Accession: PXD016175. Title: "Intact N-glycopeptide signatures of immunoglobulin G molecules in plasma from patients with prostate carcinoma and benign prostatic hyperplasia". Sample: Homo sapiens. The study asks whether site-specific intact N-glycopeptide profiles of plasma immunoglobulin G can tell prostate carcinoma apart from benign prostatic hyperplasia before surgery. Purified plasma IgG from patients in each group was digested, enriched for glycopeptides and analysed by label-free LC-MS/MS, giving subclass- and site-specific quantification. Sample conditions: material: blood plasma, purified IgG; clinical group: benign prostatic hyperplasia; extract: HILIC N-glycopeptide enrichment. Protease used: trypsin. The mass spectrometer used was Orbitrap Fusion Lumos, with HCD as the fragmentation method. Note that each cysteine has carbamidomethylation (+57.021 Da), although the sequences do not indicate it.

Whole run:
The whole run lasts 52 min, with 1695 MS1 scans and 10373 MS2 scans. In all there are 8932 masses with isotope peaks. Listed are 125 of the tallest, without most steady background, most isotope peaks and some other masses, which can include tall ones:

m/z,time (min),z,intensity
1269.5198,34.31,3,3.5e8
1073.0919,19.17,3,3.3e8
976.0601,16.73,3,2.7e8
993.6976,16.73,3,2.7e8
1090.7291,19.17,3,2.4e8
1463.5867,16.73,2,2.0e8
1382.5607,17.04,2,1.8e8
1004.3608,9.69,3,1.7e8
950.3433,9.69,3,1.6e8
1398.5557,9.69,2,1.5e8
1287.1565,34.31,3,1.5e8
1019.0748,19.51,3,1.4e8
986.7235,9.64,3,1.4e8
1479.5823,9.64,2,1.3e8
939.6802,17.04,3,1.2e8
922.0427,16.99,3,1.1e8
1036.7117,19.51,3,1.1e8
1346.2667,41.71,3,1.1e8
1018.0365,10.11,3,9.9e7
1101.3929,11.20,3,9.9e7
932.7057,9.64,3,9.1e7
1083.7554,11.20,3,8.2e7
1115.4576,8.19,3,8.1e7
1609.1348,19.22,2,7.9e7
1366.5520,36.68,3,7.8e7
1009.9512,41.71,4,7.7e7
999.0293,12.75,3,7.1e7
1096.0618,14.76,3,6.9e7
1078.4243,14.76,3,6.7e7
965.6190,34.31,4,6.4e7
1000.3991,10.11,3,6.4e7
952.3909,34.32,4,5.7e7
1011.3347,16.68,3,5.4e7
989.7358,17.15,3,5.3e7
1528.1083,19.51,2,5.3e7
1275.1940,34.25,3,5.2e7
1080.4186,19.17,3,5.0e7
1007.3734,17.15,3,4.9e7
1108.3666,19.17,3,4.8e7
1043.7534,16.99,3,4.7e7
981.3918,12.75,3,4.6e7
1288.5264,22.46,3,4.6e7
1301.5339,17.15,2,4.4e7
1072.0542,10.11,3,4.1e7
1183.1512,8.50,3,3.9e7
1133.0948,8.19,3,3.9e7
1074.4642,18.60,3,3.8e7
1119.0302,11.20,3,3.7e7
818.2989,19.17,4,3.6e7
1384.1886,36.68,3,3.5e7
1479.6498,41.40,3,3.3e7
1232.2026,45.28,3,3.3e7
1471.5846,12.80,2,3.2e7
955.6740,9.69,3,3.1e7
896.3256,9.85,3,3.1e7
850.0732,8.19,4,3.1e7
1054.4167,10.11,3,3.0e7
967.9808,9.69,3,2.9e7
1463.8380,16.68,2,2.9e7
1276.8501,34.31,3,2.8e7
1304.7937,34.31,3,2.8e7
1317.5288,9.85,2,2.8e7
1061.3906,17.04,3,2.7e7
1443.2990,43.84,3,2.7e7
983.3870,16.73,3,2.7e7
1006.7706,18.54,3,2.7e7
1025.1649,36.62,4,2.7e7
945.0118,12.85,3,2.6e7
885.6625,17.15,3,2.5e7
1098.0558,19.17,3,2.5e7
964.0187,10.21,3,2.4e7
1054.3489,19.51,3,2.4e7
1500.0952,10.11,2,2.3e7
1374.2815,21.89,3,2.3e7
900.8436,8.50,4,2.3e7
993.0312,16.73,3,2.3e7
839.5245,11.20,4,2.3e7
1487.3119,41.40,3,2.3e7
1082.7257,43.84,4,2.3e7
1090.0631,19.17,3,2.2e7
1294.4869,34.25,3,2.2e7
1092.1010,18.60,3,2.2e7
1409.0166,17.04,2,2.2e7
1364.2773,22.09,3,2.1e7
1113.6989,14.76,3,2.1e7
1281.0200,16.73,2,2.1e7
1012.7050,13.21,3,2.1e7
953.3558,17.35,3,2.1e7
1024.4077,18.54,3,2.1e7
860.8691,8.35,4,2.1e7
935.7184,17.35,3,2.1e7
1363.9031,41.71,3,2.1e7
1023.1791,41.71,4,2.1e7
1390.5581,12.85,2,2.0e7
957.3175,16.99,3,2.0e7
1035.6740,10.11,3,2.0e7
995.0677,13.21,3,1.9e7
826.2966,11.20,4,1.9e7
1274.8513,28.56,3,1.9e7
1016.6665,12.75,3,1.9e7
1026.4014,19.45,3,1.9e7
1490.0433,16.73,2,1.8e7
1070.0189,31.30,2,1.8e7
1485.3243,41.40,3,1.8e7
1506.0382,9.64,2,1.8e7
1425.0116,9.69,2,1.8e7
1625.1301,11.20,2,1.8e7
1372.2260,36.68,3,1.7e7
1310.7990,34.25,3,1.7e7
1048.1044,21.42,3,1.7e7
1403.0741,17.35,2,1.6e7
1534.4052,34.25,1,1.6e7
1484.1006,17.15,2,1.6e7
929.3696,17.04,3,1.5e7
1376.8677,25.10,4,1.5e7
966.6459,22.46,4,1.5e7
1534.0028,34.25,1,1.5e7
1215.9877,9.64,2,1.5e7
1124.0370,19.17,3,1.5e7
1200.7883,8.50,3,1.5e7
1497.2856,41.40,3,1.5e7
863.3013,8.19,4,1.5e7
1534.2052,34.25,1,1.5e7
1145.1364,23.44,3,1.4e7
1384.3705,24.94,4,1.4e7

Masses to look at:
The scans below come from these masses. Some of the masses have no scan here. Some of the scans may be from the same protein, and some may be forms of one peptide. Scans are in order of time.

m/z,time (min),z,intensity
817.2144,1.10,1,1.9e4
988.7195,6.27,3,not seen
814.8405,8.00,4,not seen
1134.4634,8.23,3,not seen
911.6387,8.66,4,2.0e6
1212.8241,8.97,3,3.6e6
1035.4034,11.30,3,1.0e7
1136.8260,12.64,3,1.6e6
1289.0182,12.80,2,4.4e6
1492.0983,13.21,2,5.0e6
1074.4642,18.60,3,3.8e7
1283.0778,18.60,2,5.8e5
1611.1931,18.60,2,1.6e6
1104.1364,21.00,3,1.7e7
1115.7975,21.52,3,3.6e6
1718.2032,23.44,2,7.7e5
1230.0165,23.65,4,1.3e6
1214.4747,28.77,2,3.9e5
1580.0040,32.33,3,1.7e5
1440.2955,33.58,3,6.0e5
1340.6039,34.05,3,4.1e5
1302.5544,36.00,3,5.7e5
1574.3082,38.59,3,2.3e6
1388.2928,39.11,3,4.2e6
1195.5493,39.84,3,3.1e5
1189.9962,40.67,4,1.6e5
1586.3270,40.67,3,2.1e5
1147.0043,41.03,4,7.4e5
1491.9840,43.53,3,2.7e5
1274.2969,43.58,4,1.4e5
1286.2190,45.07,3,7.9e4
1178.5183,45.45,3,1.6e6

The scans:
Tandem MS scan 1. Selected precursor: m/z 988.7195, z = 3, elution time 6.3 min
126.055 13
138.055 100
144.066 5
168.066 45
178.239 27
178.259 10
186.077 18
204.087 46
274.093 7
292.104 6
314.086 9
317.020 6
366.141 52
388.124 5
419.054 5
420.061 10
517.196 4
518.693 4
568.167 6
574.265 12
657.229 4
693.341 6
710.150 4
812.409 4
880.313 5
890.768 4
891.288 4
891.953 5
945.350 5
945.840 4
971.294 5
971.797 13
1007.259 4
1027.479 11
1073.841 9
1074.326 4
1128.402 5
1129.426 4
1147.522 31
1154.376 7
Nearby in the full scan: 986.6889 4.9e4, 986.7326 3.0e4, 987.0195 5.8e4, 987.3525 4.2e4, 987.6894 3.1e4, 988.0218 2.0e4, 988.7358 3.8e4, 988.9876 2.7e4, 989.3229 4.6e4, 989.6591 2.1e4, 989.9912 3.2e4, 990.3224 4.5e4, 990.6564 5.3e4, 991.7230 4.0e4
Best hit: no peptide assigned

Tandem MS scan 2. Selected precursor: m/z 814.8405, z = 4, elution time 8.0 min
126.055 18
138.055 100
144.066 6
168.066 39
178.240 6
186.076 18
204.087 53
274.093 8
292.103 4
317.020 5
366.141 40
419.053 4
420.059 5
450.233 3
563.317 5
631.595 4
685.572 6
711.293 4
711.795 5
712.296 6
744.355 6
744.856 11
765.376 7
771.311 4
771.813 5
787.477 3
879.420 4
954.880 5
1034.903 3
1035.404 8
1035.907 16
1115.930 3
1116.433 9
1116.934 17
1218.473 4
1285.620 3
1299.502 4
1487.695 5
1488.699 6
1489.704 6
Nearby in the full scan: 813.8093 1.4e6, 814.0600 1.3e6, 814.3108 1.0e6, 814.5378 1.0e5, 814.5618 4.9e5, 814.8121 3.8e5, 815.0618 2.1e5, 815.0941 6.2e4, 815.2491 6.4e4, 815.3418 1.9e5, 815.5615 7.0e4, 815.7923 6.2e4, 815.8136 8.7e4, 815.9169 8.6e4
Best hit: none found

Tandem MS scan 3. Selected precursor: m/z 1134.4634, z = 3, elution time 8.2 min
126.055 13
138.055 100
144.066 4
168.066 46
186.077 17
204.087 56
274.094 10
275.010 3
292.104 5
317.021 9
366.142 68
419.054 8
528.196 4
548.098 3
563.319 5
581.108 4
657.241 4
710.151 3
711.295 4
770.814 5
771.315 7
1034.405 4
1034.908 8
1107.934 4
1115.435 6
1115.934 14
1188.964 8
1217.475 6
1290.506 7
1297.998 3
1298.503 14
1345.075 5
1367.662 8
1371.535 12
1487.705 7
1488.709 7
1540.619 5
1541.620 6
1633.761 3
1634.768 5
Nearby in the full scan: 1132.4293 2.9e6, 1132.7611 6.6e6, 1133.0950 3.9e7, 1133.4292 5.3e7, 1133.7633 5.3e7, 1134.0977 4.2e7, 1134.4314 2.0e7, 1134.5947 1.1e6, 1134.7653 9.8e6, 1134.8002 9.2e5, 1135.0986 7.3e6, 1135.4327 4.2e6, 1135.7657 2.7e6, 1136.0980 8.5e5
Best hit: no confident match

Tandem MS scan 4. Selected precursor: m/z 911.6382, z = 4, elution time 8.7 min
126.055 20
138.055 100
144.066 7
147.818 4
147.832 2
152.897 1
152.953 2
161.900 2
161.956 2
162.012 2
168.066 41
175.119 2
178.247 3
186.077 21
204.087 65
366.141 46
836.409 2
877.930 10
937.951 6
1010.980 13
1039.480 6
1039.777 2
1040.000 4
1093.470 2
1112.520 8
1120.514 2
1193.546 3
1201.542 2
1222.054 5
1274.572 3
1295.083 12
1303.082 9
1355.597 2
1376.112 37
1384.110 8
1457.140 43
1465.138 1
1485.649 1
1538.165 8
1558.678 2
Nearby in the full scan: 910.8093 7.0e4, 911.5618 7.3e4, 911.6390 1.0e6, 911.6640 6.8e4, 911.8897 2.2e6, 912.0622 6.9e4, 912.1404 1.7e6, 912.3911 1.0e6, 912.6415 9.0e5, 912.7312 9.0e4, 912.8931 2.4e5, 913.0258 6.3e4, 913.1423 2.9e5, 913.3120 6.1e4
Best hit: unidentified

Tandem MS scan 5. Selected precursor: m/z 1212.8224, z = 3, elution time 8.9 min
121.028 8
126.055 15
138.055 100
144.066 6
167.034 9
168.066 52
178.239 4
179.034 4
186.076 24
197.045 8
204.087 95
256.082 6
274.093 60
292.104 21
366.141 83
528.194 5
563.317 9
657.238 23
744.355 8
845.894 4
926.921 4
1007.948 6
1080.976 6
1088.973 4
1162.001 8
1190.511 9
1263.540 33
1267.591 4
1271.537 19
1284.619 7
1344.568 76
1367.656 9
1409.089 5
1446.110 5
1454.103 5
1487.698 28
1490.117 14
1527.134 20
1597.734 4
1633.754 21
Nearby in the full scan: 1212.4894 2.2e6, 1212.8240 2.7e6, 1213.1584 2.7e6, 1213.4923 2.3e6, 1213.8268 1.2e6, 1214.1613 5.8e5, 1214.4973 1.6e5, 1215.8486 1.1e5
Best hit: no confident match

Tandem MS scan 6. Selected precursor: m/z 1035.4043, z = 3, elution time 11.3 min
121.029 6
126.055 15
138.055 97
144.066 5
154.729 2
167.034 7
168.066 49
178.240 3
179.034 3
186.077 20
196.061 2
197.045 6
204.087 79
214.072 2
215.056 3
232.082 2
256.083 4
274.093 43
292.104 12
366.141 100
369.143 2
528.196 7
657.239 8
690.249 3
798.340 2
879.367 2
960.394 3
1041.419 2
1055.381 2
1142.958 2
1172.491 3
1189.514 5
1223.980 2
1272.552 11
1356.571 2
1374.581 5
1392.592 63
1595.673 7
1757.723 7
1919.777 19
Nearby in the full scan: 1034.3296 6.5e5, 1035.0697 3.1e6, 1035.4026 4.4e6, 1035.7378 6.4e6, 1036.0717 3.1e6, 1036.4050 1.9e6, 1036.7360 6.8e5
Best hit: unknown

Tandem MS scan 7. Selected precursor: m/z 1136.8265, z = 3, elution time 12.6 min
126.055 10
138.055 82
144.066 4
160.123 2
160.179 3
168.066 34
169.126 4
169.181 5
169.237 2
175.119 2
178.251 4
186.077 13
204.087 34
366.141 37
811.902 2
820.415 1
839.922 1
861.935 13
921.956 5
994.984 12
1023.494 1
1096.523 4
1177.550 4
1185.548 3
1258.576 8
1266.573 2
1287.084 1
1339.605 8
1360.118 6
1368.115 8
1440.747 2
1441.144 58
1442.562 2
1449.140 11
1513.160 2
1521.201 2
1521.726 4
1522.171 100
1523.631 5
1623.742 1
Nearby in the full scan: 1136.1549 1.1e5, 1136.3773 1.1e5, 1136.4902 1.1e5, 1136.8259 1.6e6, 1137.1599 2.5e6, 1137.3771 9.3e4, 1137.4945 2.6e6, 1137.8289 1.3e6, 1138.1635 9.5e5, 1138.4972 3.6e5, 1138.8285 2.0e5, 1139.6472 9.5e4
Best hit: none found

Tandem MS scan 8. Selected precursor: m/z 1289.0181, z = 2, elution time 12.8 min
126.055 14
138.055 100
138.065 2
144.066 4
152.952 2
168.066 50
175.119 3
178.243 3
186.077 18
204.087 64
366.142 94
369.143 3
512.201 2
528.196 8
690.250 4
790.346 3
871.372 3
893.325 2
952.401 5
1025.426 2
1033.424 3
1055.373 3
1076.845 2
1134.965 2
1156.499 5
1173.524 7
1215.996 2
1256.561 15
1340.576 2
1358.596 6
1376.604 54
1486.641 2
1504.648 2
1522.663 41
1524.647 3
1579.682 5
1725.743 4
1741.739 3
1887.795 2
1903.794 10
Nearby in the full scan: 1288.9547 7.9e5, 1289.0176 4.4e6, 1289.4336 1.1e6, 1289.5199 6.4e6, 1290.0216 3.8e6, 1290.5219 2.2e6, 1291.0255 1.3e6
Best hit: no peptide assigned

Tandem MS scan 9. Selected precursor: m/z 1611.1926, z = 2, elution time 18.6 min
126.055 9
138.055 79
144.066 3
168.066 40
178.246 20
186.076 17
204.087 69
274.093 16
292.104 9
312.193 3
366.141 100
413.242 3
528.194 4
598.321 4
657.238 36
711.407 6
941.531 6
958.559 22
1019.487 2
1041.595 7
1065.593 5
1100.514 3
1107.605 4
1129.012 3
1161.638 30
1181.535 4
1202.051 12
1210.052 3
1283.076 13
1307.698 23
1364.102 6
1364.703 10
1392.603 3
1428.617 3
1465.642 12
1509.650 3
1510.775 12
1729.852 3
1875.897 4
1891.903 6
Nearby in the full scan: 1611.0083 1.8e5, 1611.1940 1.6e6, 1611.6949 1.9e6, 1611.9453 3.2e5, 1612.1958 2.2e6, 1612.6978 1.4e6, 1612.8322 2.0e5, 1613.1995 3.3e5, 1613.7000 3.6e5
Best hit: TPLTAN(+2262.81)ITK
How sure: 90%
Protein: Immunoglobulin alpha-2 heavy chain (P0DOX2) (or a close relative)
What each peak is: 312.193 (b3), 413.242 (b4), 598.321 (b6), 711.407 (b7), 138.055 (HexNAc fragment), 144.066 (HexNAc fragment), 168.066 (HexNAc-2H2O), 186.076 (HexNAc-H2O), 204.087 (HexNAc), 274.093 (NeuAc-H2O), 292.104 (NeuAc), 366.141 (HexHexNAc), 528.194 (Hex2HexNAc), 657.238 (HexHexNAcNeuAc), 958.559 (Y0), 1161.638 (Y1), 1307.698 (Y1+Fuc), 1364.703 (Y2), 1510.775 (Y2+Fuc)

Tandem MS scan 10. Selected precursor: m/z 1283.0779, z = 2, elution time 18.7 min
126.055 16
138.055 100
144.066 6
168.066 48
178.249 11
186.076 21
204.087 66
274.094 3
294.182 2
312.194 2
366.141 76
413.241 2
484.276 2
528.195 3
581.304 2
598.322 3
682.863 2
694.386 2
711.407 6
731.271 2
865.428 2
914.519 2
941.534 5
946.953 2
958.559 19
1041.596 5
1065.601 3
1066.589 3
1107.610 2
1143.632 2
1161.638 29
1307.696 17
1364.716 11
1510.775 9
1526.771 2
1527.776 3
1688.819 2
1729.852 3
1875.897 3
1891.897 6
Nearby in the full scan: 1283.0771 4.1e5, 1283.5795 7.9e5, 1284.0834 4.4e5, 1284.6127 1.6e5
Best hit: TPLTANITK with an N-glycan of about 1607 Da, composition not settled
How sure: 90%
Protein: Immunoglobulin alpha-2 heavy chain (P0DOX2) (or a close relative)
What each peak is: 312.194 (b3), 413.241 (b4), 484.276 (b5), 598.322 (b6), 711.407 (b7), 294.182 (b3-H2O), 694.386 (b7-NH3), 138.055 (HexNAc fragment), 144.066 (HexNAc fragment), 168.066 (HexNAc-2H2O), 186.076 (HexNAc-H2O), 204.087 (HexNAc), 366.141 (HexHexNAc), 528.195 (Hex2HexNAc), 682.863 (Y2 2+), 958.559 (Y0), 1161.638 (Y1), 1307.696 (Y1+Fuc), 1364.716 (Y2), 1510.775 (Y2+Fuc), 1526.771 (Y3), 1688.819 (Y4), 1527.776 (Y3 M+1)

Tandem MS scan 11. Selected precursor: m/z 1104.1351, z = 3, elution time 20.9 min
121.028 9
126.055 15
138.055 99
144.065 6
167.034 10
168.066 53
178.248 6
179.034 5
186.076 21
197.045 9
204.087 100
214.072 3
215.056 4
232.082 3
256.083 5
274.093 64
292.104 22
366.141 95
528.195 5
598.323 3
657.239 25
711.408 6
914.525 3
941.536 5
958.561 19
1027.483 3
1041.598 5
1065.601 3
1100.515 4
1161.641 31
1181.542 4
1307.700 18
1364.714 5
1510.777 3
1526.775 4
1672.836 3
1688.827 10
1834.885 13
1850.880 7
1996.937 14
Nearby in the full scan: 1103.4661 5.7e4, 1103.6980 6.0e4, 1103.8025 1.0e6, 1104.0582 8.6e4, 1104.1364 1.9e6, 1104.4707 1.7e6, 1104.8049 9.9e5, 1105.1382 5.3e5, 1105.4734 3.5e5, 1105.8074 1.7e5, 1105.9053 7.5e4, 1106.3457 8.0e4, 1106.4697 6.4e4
Best hit: TPLTAN(+2350.83)ITK via the M+1 peak
How sure: 90%
Protein: Immunoglobulin alpha-2 heavy chain (P0DOX2) (or a close relative)
What each peak is: 598.323 (b6), 711.408 (b7), 138.055 (HexNAc fragment), 144.065 (HexNAc fragment), 168.066 (HexNAc-2H2O), 186.076 (HexNAc-H2O), 204.087 (HexNAc), 274.093 (NeuAc-H2O), 292.104 (NeuAc), 366.141 (HexHexNAc), 528.195 (Hex2HexNAc), 657.239 (HexHexNAcNeuAc), 958.561 (Y0), 1161.641 (Y1), 1307.700 (Y1+Fuc), 1364.714 (Y2), 1510.777 (Y2+Fuc), 1526.775 (Y3), 1688.827 (Y4), 1850.880 (Y5)

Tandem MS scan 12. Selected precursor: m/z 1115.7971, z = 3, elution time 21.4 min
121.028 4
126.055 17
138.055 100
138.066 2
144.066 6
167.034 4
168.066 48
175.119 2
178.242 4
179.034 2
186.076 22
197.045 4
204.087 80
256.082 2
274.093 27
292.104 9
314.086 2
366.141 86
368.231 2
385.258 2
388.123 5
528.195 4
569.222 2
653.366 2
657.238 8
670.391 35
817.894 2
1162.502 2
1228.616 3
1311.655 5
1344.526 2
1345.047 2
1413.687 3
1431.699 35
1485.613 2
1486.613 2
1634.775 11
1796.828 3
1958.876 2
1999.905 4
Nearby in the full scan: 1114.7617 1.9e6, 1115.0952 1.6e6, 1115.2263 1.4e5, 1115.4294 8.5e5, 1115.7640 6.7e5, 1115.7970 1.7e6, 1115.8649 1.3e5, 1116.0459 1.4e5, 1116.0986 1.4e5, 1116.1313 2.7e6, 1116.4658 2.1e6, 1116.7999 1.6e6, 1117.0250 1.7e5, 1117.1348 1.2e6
Best hit: EN(+2116.76)ISDPTSPLR
How sure: 90%
Protein: Immunoglobulin J chain (JCHAIN, P01591)
What each peak is: 175.119 (y1), 385.258 (y3), 670.391 (y6), 368.231 (y3-NH3), 653.366 (y6-NH3), 138.055 (HexNAc fragment), 144.066 (HexNAc fragment), 168.066 (HexNAc-2H2O), 186.076 (HexNAc-H2O), 204.087 (HexNAc), 274.093 (NeuAc-H2O), 292.104 (NeuAc), 366.141 (HexHexNAc), 528.195 (Hex2HexNAc), 657.238 (HexHexNAcNeuAc), 817.894 (Y2 2+), 1228.616 (Y0), 1431.699 (Y1), 1634.775 (Y2), 1796.828 (Y3), 1958.876 (Y4)

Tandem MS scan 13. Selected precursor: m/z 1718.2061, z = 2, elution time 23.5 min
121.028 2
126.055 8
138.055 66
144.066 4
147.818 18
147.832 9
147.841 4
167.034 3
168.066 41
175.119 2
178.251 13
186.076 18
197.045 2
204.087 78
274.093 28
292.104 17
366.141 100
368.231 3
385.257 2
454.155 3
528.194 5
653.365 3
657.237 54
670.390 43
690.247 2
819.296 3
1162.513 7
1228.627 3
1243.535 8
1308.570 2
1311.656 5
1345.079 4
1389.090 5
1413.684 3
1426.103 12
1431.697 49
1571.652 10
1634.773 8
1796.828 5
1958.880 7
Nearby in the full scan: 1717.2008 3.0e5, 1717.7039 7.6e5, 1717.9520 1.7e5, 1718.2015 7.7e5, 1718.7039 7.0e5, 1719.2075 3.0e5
Best hit: EN(+2204.77)ISDPTSPLR via the M+2 peak
How sure: 90%
Protein: Immunoglobulin J chain (JCHAIN, P01591)
What each peak is: 175.119 (y1), 385.257 (y3), 670.390 (y6), 368.231 (y3-NH3), 653.365 (y6-NH3), 138.055 (HexNAc fragment), 144.066 (HexNAc fragment), 168.066 (HexNAc-2H2O), 186.076 (HexNAc-H2O), 204.087 (HexNAc), 274.093 (NeuAc-H2O), 292.104 (NeuAc), 366.141 (HexHexNAc), 528.194 (Hex2HexNAc), 657.237 (HexHexNAcNeuAc), 1228.627 (Y0), 1431.697 (Y1), 1634.773 (Y2), 1796.828 (Y3), 1958.880 (Y4)

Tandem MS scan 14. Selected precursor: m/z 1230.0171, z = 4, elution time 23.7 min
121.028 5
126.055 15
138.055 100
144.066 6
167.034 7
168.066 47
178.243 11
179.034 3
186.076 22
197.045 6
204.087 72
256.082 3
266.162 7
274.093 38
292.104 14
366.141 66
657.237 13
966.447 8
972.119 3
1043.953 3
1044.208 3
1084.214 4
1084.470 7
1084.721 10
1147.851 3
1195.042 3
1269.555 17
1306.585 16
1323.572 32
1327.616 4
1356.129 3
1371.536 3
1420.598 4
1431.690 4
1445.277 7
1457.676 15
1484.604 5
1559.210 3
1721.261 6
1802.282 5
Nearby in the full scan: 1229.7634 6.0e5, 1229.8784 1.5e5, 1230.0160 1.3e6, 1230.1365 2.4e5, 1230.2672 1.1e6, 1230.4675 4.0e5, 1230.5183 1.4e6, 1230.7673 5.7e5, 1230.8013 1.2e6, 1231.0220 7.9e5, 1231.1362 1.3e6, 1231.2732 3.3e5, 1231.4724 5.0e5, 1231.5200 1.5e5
Best hit: none found

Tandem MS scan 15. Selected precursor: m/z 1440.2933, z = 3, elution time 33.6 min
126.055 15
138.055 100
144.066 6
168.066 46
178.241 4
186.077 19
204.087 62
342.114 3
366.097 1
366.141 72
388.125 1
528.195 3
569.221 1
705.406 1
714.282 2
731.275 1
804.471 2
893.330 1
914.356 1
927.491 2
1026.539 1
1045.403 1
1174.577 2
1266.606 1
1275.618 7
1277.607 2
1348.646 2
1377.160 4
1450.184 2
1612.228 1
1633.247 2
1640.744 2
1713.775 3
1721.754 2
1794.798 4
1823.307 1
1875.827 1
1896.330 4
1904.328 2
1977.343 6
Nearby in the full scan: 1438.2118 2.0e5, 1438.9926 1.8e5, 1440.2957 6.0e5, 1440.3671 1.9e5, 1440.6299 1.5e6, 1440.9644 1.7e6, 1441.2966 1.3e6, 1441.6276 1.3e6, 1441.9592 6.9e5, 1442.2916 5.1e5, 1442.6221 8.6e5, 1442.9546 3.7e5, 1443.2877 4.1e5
Best hit: LAGKPTHVN(+1971.72)VSVVMAEVDGTCY
How sure: 90%
Protein: Isoform 1 of Immunoglobulin heavy constant alpha 1 (IGHA1, P01876-1)
What each peak is: 342.114 (y2), 714.282 (y6), 914.356 (y8), 1045.403 (y9), 705.406 (b7), 804.471 (b8), 138.055 (HexNAc fragment), 144.066 (HexNAc fragment), 168.066 (HexNAc-2H2O), 186.077 (HexNAc-H2O), 204.087 (HexNAc), 366.141 (HexHexNAc), 528.195 (Hex2HexNAc), 1275.618 (Y1 2+), 1348.646 (Y1+Fuc 2+), 1377.160 (Y2 2+), 1450.184 (Y2+Fuc 2+)

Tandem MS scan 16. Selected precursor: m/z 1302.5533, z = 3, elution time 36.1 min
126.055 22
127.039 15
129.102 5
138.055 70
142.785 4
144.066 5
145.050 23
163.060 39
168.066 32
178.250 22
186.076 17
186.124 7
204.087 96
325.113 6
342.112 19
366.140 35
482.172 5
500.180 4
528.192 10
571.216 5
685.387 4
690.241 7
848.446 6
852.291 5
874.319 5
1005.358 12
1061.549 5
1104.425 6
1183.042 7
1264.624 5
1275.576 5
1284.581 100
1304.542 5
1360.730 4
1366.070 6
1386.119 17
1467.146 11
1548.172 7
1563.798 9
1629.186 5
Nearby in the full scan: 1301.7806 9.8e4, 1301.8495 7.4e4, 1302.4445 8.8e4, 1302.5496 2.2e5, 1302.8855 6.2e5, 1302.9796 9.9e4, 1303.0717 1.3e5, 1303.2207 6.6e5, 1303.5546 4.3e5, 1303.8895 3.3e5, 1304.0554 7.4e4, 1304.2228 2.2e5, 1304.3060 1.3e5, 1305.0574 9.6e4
Best hit: STGKPTLYNVSLVMSDTAGTCY, glycosylated (about 1541 Da of glycan, composition uncertain)
How sure: 90%
Protein: Immunoglobulin mu heavy chain (P0DOX6)
What each peak is: 342.112 (y2), 500.180 (y4), 571.216 (y5), 874.319 (y8), 1005.358 (y9), 1104.425 (y10), 1304.542 (y12), 685.387 (b7), 848.446 (b8), 1061.549 (b10), 1360.730 (b13), 482.172 (y4-H2O), 138.055 (HexNAc fragment), 144.066 (HexNAc fragment), 168.066 (HexNAc-2H2O), 186.076 (HexNAc-H2O), 204.087 (HexNAc), 366.140 (HexHexNAc), 528.192 (Hex2HexNAc), 1183.042 (Y0 2+), 1284.581 (Y1 2+), 1386.119 (Y2 2+), 1467.146 (Y3 2+), 1548.172 (Y4 2+), 1629.186 (Y5 2+), 186.124 (internal-GK)

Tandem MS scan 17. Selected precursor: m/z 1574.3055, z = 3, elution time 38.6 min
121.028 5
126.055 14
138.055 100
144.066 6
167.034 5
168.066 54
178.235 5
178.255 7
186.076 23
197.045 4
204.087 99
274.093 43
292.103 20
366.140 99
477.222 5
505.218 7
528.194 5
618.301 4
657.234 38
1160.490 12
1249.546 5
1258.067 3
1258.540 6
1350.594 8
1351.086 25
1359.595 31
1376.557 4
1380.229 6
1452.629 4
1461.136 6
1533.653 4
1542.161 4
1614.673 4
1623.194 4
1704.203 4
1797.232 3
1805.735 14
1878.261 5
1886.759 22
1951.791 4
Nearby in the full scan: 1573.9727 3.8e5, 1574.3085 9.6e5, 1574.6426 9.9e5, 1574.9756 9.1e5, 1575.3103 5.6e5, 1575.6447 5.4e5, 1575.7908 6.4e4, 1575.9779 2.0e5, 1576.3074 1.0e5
Best hit: unidentified

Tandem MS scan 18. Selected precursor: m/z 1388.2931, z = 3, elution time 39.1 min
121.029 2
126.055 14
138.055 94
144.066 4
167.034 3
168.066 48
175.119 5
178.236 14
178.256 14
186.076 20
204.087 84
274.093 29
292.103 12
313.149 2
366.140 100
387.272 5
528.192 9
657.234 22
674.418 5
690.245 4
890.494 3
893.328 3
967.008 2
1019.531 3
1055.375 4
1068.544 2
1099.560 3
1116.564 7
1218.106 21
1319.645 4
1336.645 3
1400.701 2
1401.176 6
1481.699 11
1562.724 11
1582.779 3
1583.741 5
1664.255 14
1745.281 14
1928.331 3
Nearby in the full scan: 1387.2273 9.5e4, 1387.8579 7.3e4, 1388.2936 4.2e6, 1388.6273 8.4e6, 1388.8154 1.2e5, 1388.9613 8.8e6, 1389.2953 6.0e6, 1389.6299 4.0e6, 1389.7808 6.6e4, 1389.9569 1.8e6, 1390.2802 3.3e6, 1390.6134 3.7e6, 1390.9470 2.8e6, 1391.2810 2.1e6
Best hit: LDAPTNLQFVNETDSTVLVR plus an N-glycan near 1931 Da; its composition is open
How sure: 90%
Protein: Fibronectin (FN1, P02751)
What each peak is: 175.119 (y1), 387.272 (y3), 674.418 (y6), 890.494 (y8), 1019.531 (y9), 967.008 (y17 2+), 1116.564 (y10-NH3), 138.055 (HexNAc fragment), 144.066 (HexNAc fragment), 168.066 (HexNAc-2H2O), 186.076 (HexNAc-H2O), 204.087 (HexNAc), 366.140 (HexHexNAc), 528.192 (Hex2HexNAc), 1218.106 (Y1 2+), 1319.645 (Y2 2+), 1400.701 (Y3 2+), 1481.699 (Y4 2+), 1562.724 (Y5 2+), 313.149 (internal-PTN)

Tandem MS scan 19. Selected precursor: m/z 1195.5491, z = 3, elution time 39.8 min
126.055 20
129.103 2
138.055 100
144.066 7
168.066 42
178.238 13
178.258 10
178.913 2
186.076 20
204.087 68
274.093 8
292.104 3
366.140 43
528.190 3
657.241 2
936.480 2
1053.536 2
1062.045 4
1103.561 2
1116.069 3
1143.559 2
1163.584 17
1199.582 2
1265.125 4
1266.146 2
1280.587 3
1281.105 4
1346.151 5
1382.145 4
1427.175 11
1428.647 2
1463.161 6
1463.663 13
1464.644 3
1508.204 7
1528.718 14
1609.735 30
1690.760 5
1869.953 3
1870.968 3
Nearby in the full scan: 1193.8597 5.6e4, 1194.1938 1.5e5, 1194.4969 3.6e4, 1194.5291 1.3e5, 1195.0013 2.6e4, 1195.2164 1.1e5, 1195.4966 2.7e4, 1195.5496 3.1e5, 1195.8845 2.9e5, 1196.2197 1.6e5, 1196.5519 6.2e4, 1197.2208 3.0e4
Best hit: no reliable match

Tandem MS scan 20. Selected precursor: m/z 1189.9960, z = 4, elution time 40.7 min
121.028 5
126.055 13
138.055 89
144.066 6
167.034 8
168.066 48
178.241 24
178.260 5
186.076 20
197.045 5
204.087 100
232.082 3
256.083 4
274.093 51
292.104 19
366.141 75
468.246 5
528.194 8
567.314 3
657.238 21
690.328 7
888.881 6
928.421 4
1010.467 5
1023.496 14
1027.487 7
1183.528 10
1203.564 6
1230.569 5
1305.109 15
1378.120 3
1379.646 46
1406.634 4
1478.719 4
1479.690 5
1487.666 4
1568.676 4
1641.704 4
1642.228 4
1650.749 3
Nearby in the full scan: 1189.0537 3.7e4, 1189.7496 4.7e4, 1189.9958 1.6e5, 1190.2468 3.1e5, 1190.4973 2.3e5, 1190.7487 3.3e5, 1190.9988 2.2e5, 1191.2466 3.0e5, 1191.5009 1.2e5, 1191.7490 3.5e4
Best hit: N(+2350.83)VSCPQLEVPVCPSGFQLSCK
How sure: 90%
Protein: von Willebrand factor (VWF, P04275)
What each peak is: 1023.496 (y9), 1183.528 (y10), 1379.646 (y12), 690.328 (y12 2+), 1478.719 (y13), 928.421 (b8), 1027.487 (b9), 1010.467 (b9-NH3), 138.055 (HexNAc fragment), 144.066 (HexNAc fragment), 168.066 (HexNAc-2H2O), 186.076 (HexNAc-H2O), 204.087 (HexNAc), 274.093 (NeuAc-H2O), 292.104 (NeuAc), 366.141 (HexHexNAc), 528.194 (Hex2HexNAc), 657.238 (HexHexNAcNeuAc), 1203.564 (Y0 2+), 1305.109 (Y1 2+), 1479.690 (Y2+Fuc 2+), 1487.666 (Y3 2+), 468.246 (internal-PQLE), 567.314 (internal-PQLEV)

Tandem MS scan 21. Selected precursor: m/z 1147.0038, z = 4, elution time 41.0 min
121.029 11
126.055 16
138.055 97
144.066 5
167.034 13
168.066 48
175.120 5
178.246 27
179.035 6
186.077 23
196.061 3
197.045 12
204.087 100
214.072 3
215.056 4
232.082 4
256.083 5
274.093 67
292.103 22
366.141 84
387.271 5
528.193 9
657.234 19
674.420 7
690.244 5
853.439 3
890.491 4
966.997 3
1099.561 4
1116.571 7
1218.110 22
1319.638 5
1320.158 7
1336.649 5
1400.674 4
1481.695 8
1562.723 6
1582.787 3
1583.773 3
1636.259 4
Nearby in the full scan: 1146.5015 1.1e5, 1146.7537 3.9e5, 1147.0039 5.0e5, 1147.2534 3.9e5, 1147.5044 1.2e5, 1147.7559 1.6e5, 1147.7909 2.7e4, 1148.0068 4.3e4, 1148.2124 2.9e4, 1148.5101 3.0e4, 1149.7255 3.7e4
Best hit: LDAPTNLQFVN(+2350.83)ETDSTVLVR via the M+2 peak
How sure: 90%
Protein: Fibronectin (FN1, P02751)
What each peak is: 175.120 (y1), 387.271 (y3), 674.420 (y6), 890.491 (y8), 966.997 (y17 2+), 853.439 (b8), 1099.561 (b10), 1116.571 (y10-NH3), 138.055 (HexNAc fragment), 144.066 (HexNAc fragment), 168.066 (HexNAc-2H2O), 186.077 (HexNAc-H2O), 204.087 (HexNAc), 274.093 (NeuAc-H2O), 292.103 (NeuAc), 366.141 (HexHexNAc), 528.193 (Hex2HexNAc), 657.234 (HexHexNAcNeuAc), 1218.110 (Y1 2+), 1319.638 (Y2 2+), 1400.674 (Y3 2+), 1481.695 (Y4 2+), 1562.723 (Y5 2+)

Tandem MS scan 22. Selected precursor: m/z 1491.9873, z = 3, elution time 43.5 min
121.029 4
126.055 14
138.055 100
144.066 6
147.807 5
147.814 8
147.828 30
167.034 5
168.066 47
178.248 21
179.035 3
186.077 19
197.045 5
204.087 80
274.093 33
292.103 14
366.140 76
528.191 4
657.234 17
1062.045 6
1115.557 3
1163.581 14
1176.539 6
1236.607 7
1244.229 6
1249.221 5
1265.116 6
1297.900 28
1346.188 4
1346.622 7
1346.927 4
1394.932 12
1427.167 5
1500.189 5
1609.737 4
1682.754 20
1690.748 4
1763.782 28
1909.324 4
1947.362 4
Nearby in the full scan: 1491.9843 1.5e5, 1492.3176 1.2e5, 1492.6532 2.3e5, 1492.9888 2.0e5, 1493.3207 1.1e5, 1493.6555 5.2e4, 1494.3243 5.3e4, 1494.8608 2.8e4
Best hit: unassigned

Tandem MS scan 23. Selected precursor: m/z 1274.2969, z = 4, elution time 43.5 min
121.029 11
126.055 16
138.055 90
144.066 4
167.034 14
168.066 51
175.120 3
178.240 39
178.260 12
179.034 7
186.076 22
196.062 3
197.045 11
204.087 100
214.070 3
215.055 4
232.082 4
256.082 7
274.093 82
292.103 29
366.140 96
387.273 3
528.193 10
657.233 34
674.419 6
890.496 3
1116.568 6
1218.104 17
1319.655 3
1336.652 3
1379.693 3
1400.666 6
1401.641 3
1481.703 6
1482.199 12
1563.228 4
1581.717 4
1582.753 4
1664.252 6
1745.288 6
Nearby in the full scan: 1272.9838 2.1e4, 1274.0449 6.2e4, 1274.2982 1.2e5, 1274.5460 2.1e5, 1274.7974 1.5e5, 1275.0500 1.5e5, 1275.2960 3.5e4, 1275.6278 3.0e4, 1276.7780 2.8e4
Best hit: LDAPTNLQFVN(+2861.00)ETDSTVLVR via the M+1 peak
How sure: 90%
Protein: Fibronectin (FN1, P02751)
What each peak is: 175.120 (y1), 387.273 (y3), 674.419 (y6), 890.496 (y8), 1379.693 (y12), 1116.568 (y10-NH3), 138.055 (HexNAc fragment), 144.066 (HexNAc fragment), 168.066 (HexNAc-2H2O), 186.076 (HexNAc-H2O), 204.087 (HexNAc), 274.093 (NeuAc-H2O), 292.103 (NeuAc), 366.140 (HexHexNAc), 528.193 (Hex2HexNAc), 657.233 (HexHexNAcNeuAc), 1218.104 (Y1 2+), 1319.655 (Y2 2+), 1400.666 (Y3 2+), 1481.703 (Y4 2+), 1482.199 (Y4 2+ M+1)

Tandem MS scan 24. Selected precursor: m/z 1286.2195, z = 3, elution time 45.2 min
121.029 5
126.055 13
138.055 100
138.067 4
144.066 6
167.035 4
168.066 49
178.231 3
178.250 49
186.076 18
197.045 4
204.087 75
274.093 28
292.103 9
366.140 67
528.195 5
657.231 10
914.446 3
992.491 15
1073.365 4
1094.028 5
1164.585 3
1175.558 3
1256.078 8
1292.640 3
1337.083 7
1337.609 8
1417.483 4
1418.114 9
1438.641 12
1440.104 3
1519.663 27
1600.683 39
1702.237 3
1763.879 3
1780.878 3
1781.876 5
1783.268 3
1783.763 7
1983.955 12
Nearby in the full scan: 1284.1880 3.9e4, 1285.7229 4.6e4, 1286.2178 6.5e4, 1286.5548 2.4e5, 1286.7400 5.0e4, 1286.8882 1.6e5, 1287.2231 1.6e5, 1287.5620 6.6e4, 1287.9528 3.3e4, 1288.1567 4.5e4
Best hit: DLQSLEDILHQVEN(+2075.73)K
How sure: 90%
Protein: Fibrinogen gamma chain (FGG, P02679)
What each peak is: 914.446 (b8), 1164.585 (b10), 1292.640 (b11), 138.055 (HexNAc fragment), 144.066 (HexNAc fragment), 168.066 (HexNAc-2H2O), 186.076 (HexNAc-H2O), 204.087 (HexNAc), 274.093 (NeuAc-H2O), 292.103 (NeuAc), 366.140 (HexHexNAc), 528.195 (Hex2HexNAc), 657.231 (HexHexNAcNeuAc), 992.491 (Y1 2+), 1094.028 (Y2 2+), 1256.078 (Y4 2+), 1780.878 (Y0), 1983.955 (Y1), 1781.876 (Y0 M+1)

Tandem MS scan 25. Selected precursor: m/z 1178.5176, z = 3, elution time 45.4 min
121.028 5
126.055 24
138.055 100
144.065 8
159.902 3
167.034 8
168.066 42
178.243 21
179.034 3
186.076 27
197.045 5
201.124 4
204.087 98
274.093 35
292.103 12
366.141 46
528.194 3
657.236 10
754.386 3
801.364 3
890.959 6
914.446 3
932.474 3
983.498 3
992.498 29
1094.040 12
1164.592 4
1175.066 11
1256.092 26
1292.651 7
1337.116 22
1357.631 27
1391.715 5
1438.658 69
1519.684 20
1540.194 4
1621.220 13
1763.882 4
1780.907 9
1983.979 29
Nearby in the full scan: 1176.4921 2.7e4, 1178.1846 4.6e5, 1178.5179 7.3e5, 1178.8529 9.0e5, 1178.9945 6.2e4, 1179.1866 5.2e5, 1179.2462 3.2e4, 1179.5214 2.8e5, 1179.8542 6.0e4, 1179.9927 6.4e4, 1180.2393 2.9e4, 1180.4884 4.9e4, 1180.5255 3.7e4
Best hit: DLQSLEDILHQVEN(+1751.62)K via the M+1 peak
How sure: 90%
Protein: Fibrinogen gamma chain (FGG, P02679)
What each peak is: 754.386 (y6), 801.364 (b7), 914.446 (b8), 1164.592 (b10), 1292.651 (b11), 1391.715 (b12), 201.124 (a2), 138.055 (HexNAc fragment), 144.065 (HexNAc fragment), 168.066 (HexNAc-2H2O), 186.076 (HexNAc-H2O), 204.087 (HexNAc), 274.093 (NeuAc-H2O), 292.103 (NeuAc), 366.141 (HexHexNAc), 528.194 (Hex2HexNAc), 657.236 (HexHexNAcNeuAc), 890.959 (Y0 2+), 992.498 (Y1 2+), 1094.040 (Y2 2+), 1175.066 (Y3 2+), 1256.092 (Y4 2+), 1337.116 (Y5 2+), 1780.907 (Y0), 1983.979 (Y1)

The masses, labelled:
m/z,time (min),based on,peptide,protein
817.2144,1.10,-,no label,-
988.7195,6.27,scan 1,no label,-
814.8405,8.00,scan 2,no label,-
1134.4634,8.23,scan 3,no label,-
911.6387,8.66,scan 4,no label,-
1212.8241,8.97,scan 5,no label,-
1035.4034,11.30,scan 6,no label,-
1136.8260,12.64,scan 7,no label,-
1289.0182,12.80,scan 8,no label,-
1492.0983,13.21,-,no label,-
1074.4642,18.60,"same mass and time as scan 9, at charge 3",TPLTAN(+2262.81)ITK,Immunoglobulin alpha-2 heavy chain (P0DOX2) (or a close relative)
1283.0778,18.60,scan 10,TPLTANITK plus an N-glycan near 1607 Da; its composition is open,Immunoglobulin alpha-2 heavy chain (P0DOX2) (or a close relative)
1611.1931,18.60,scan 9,TPLTAN(+2262.81)ITK,Immunoglobulin alpha-2 heavy chain (P0DOX2) (or a close relative)
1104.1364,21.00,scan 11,TPLTAN(+2350.83)ITK via the M+1 peak,Immunoglobulin alpha-2 heavy chain (P0DOX2) (or a close relative)
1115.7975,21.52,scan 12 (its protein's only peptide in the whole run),EN(+2116.76)ISDPTSPLR,JCHAIN (rests on one peptide)
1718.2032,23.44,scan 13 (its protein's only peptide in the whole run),EN(+2204.77)ISDPTSPLR via the M+2 peak,JCHAIN (rests on one peptide)
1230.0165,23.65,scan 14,no label,-
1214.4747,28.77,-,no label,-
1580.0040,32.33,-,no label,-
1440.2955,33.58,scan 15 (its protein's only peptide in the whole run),LAGKPTHVN(+1971.72)VSVVMAEVDGTCY,IGHA1 (rests on one peptide)
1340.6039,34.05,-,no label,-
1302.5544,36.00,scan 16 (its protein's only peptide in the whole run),"STGKPTLYNVSLVMSDTAGTCY with an N-glycan of about 1541 Da, composition not settled",Immunoglobulin mu heavy chain (P0DOX6) (rests on one peptide)
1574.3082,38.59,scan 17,no label,-
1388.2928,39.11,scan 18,LDAPTNLQFVNETDSTVLVR plus an N-glycan near 1931 Da; its composition is open,FN1
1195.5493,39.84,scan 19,no label,-
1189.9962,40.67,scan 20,N(+2350.83)VSCPQLEVPVCPSGFQLSCK,VWF
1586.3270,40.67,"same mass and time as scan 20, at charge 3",N(+2350.83)VSCPQLEVPVCPSGFQLSCK,VWF
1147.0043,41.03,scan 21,LDAPTNLQFVN(+2350.83)ETDSTVLVR via the M+2 peak,FN1
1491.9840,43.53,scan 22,no label,-
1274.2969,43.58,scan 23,LDAPTNLQFVN(+2861.00)ETDSTVLVR via the M+1 peak,FN1
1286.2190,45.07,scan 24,DLQSLEDILHQVEN(+2075.73)K,FGG
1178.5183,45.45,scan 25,DLQSLEDILHQVEN(+1751.62)K via the M+1 peak,FGG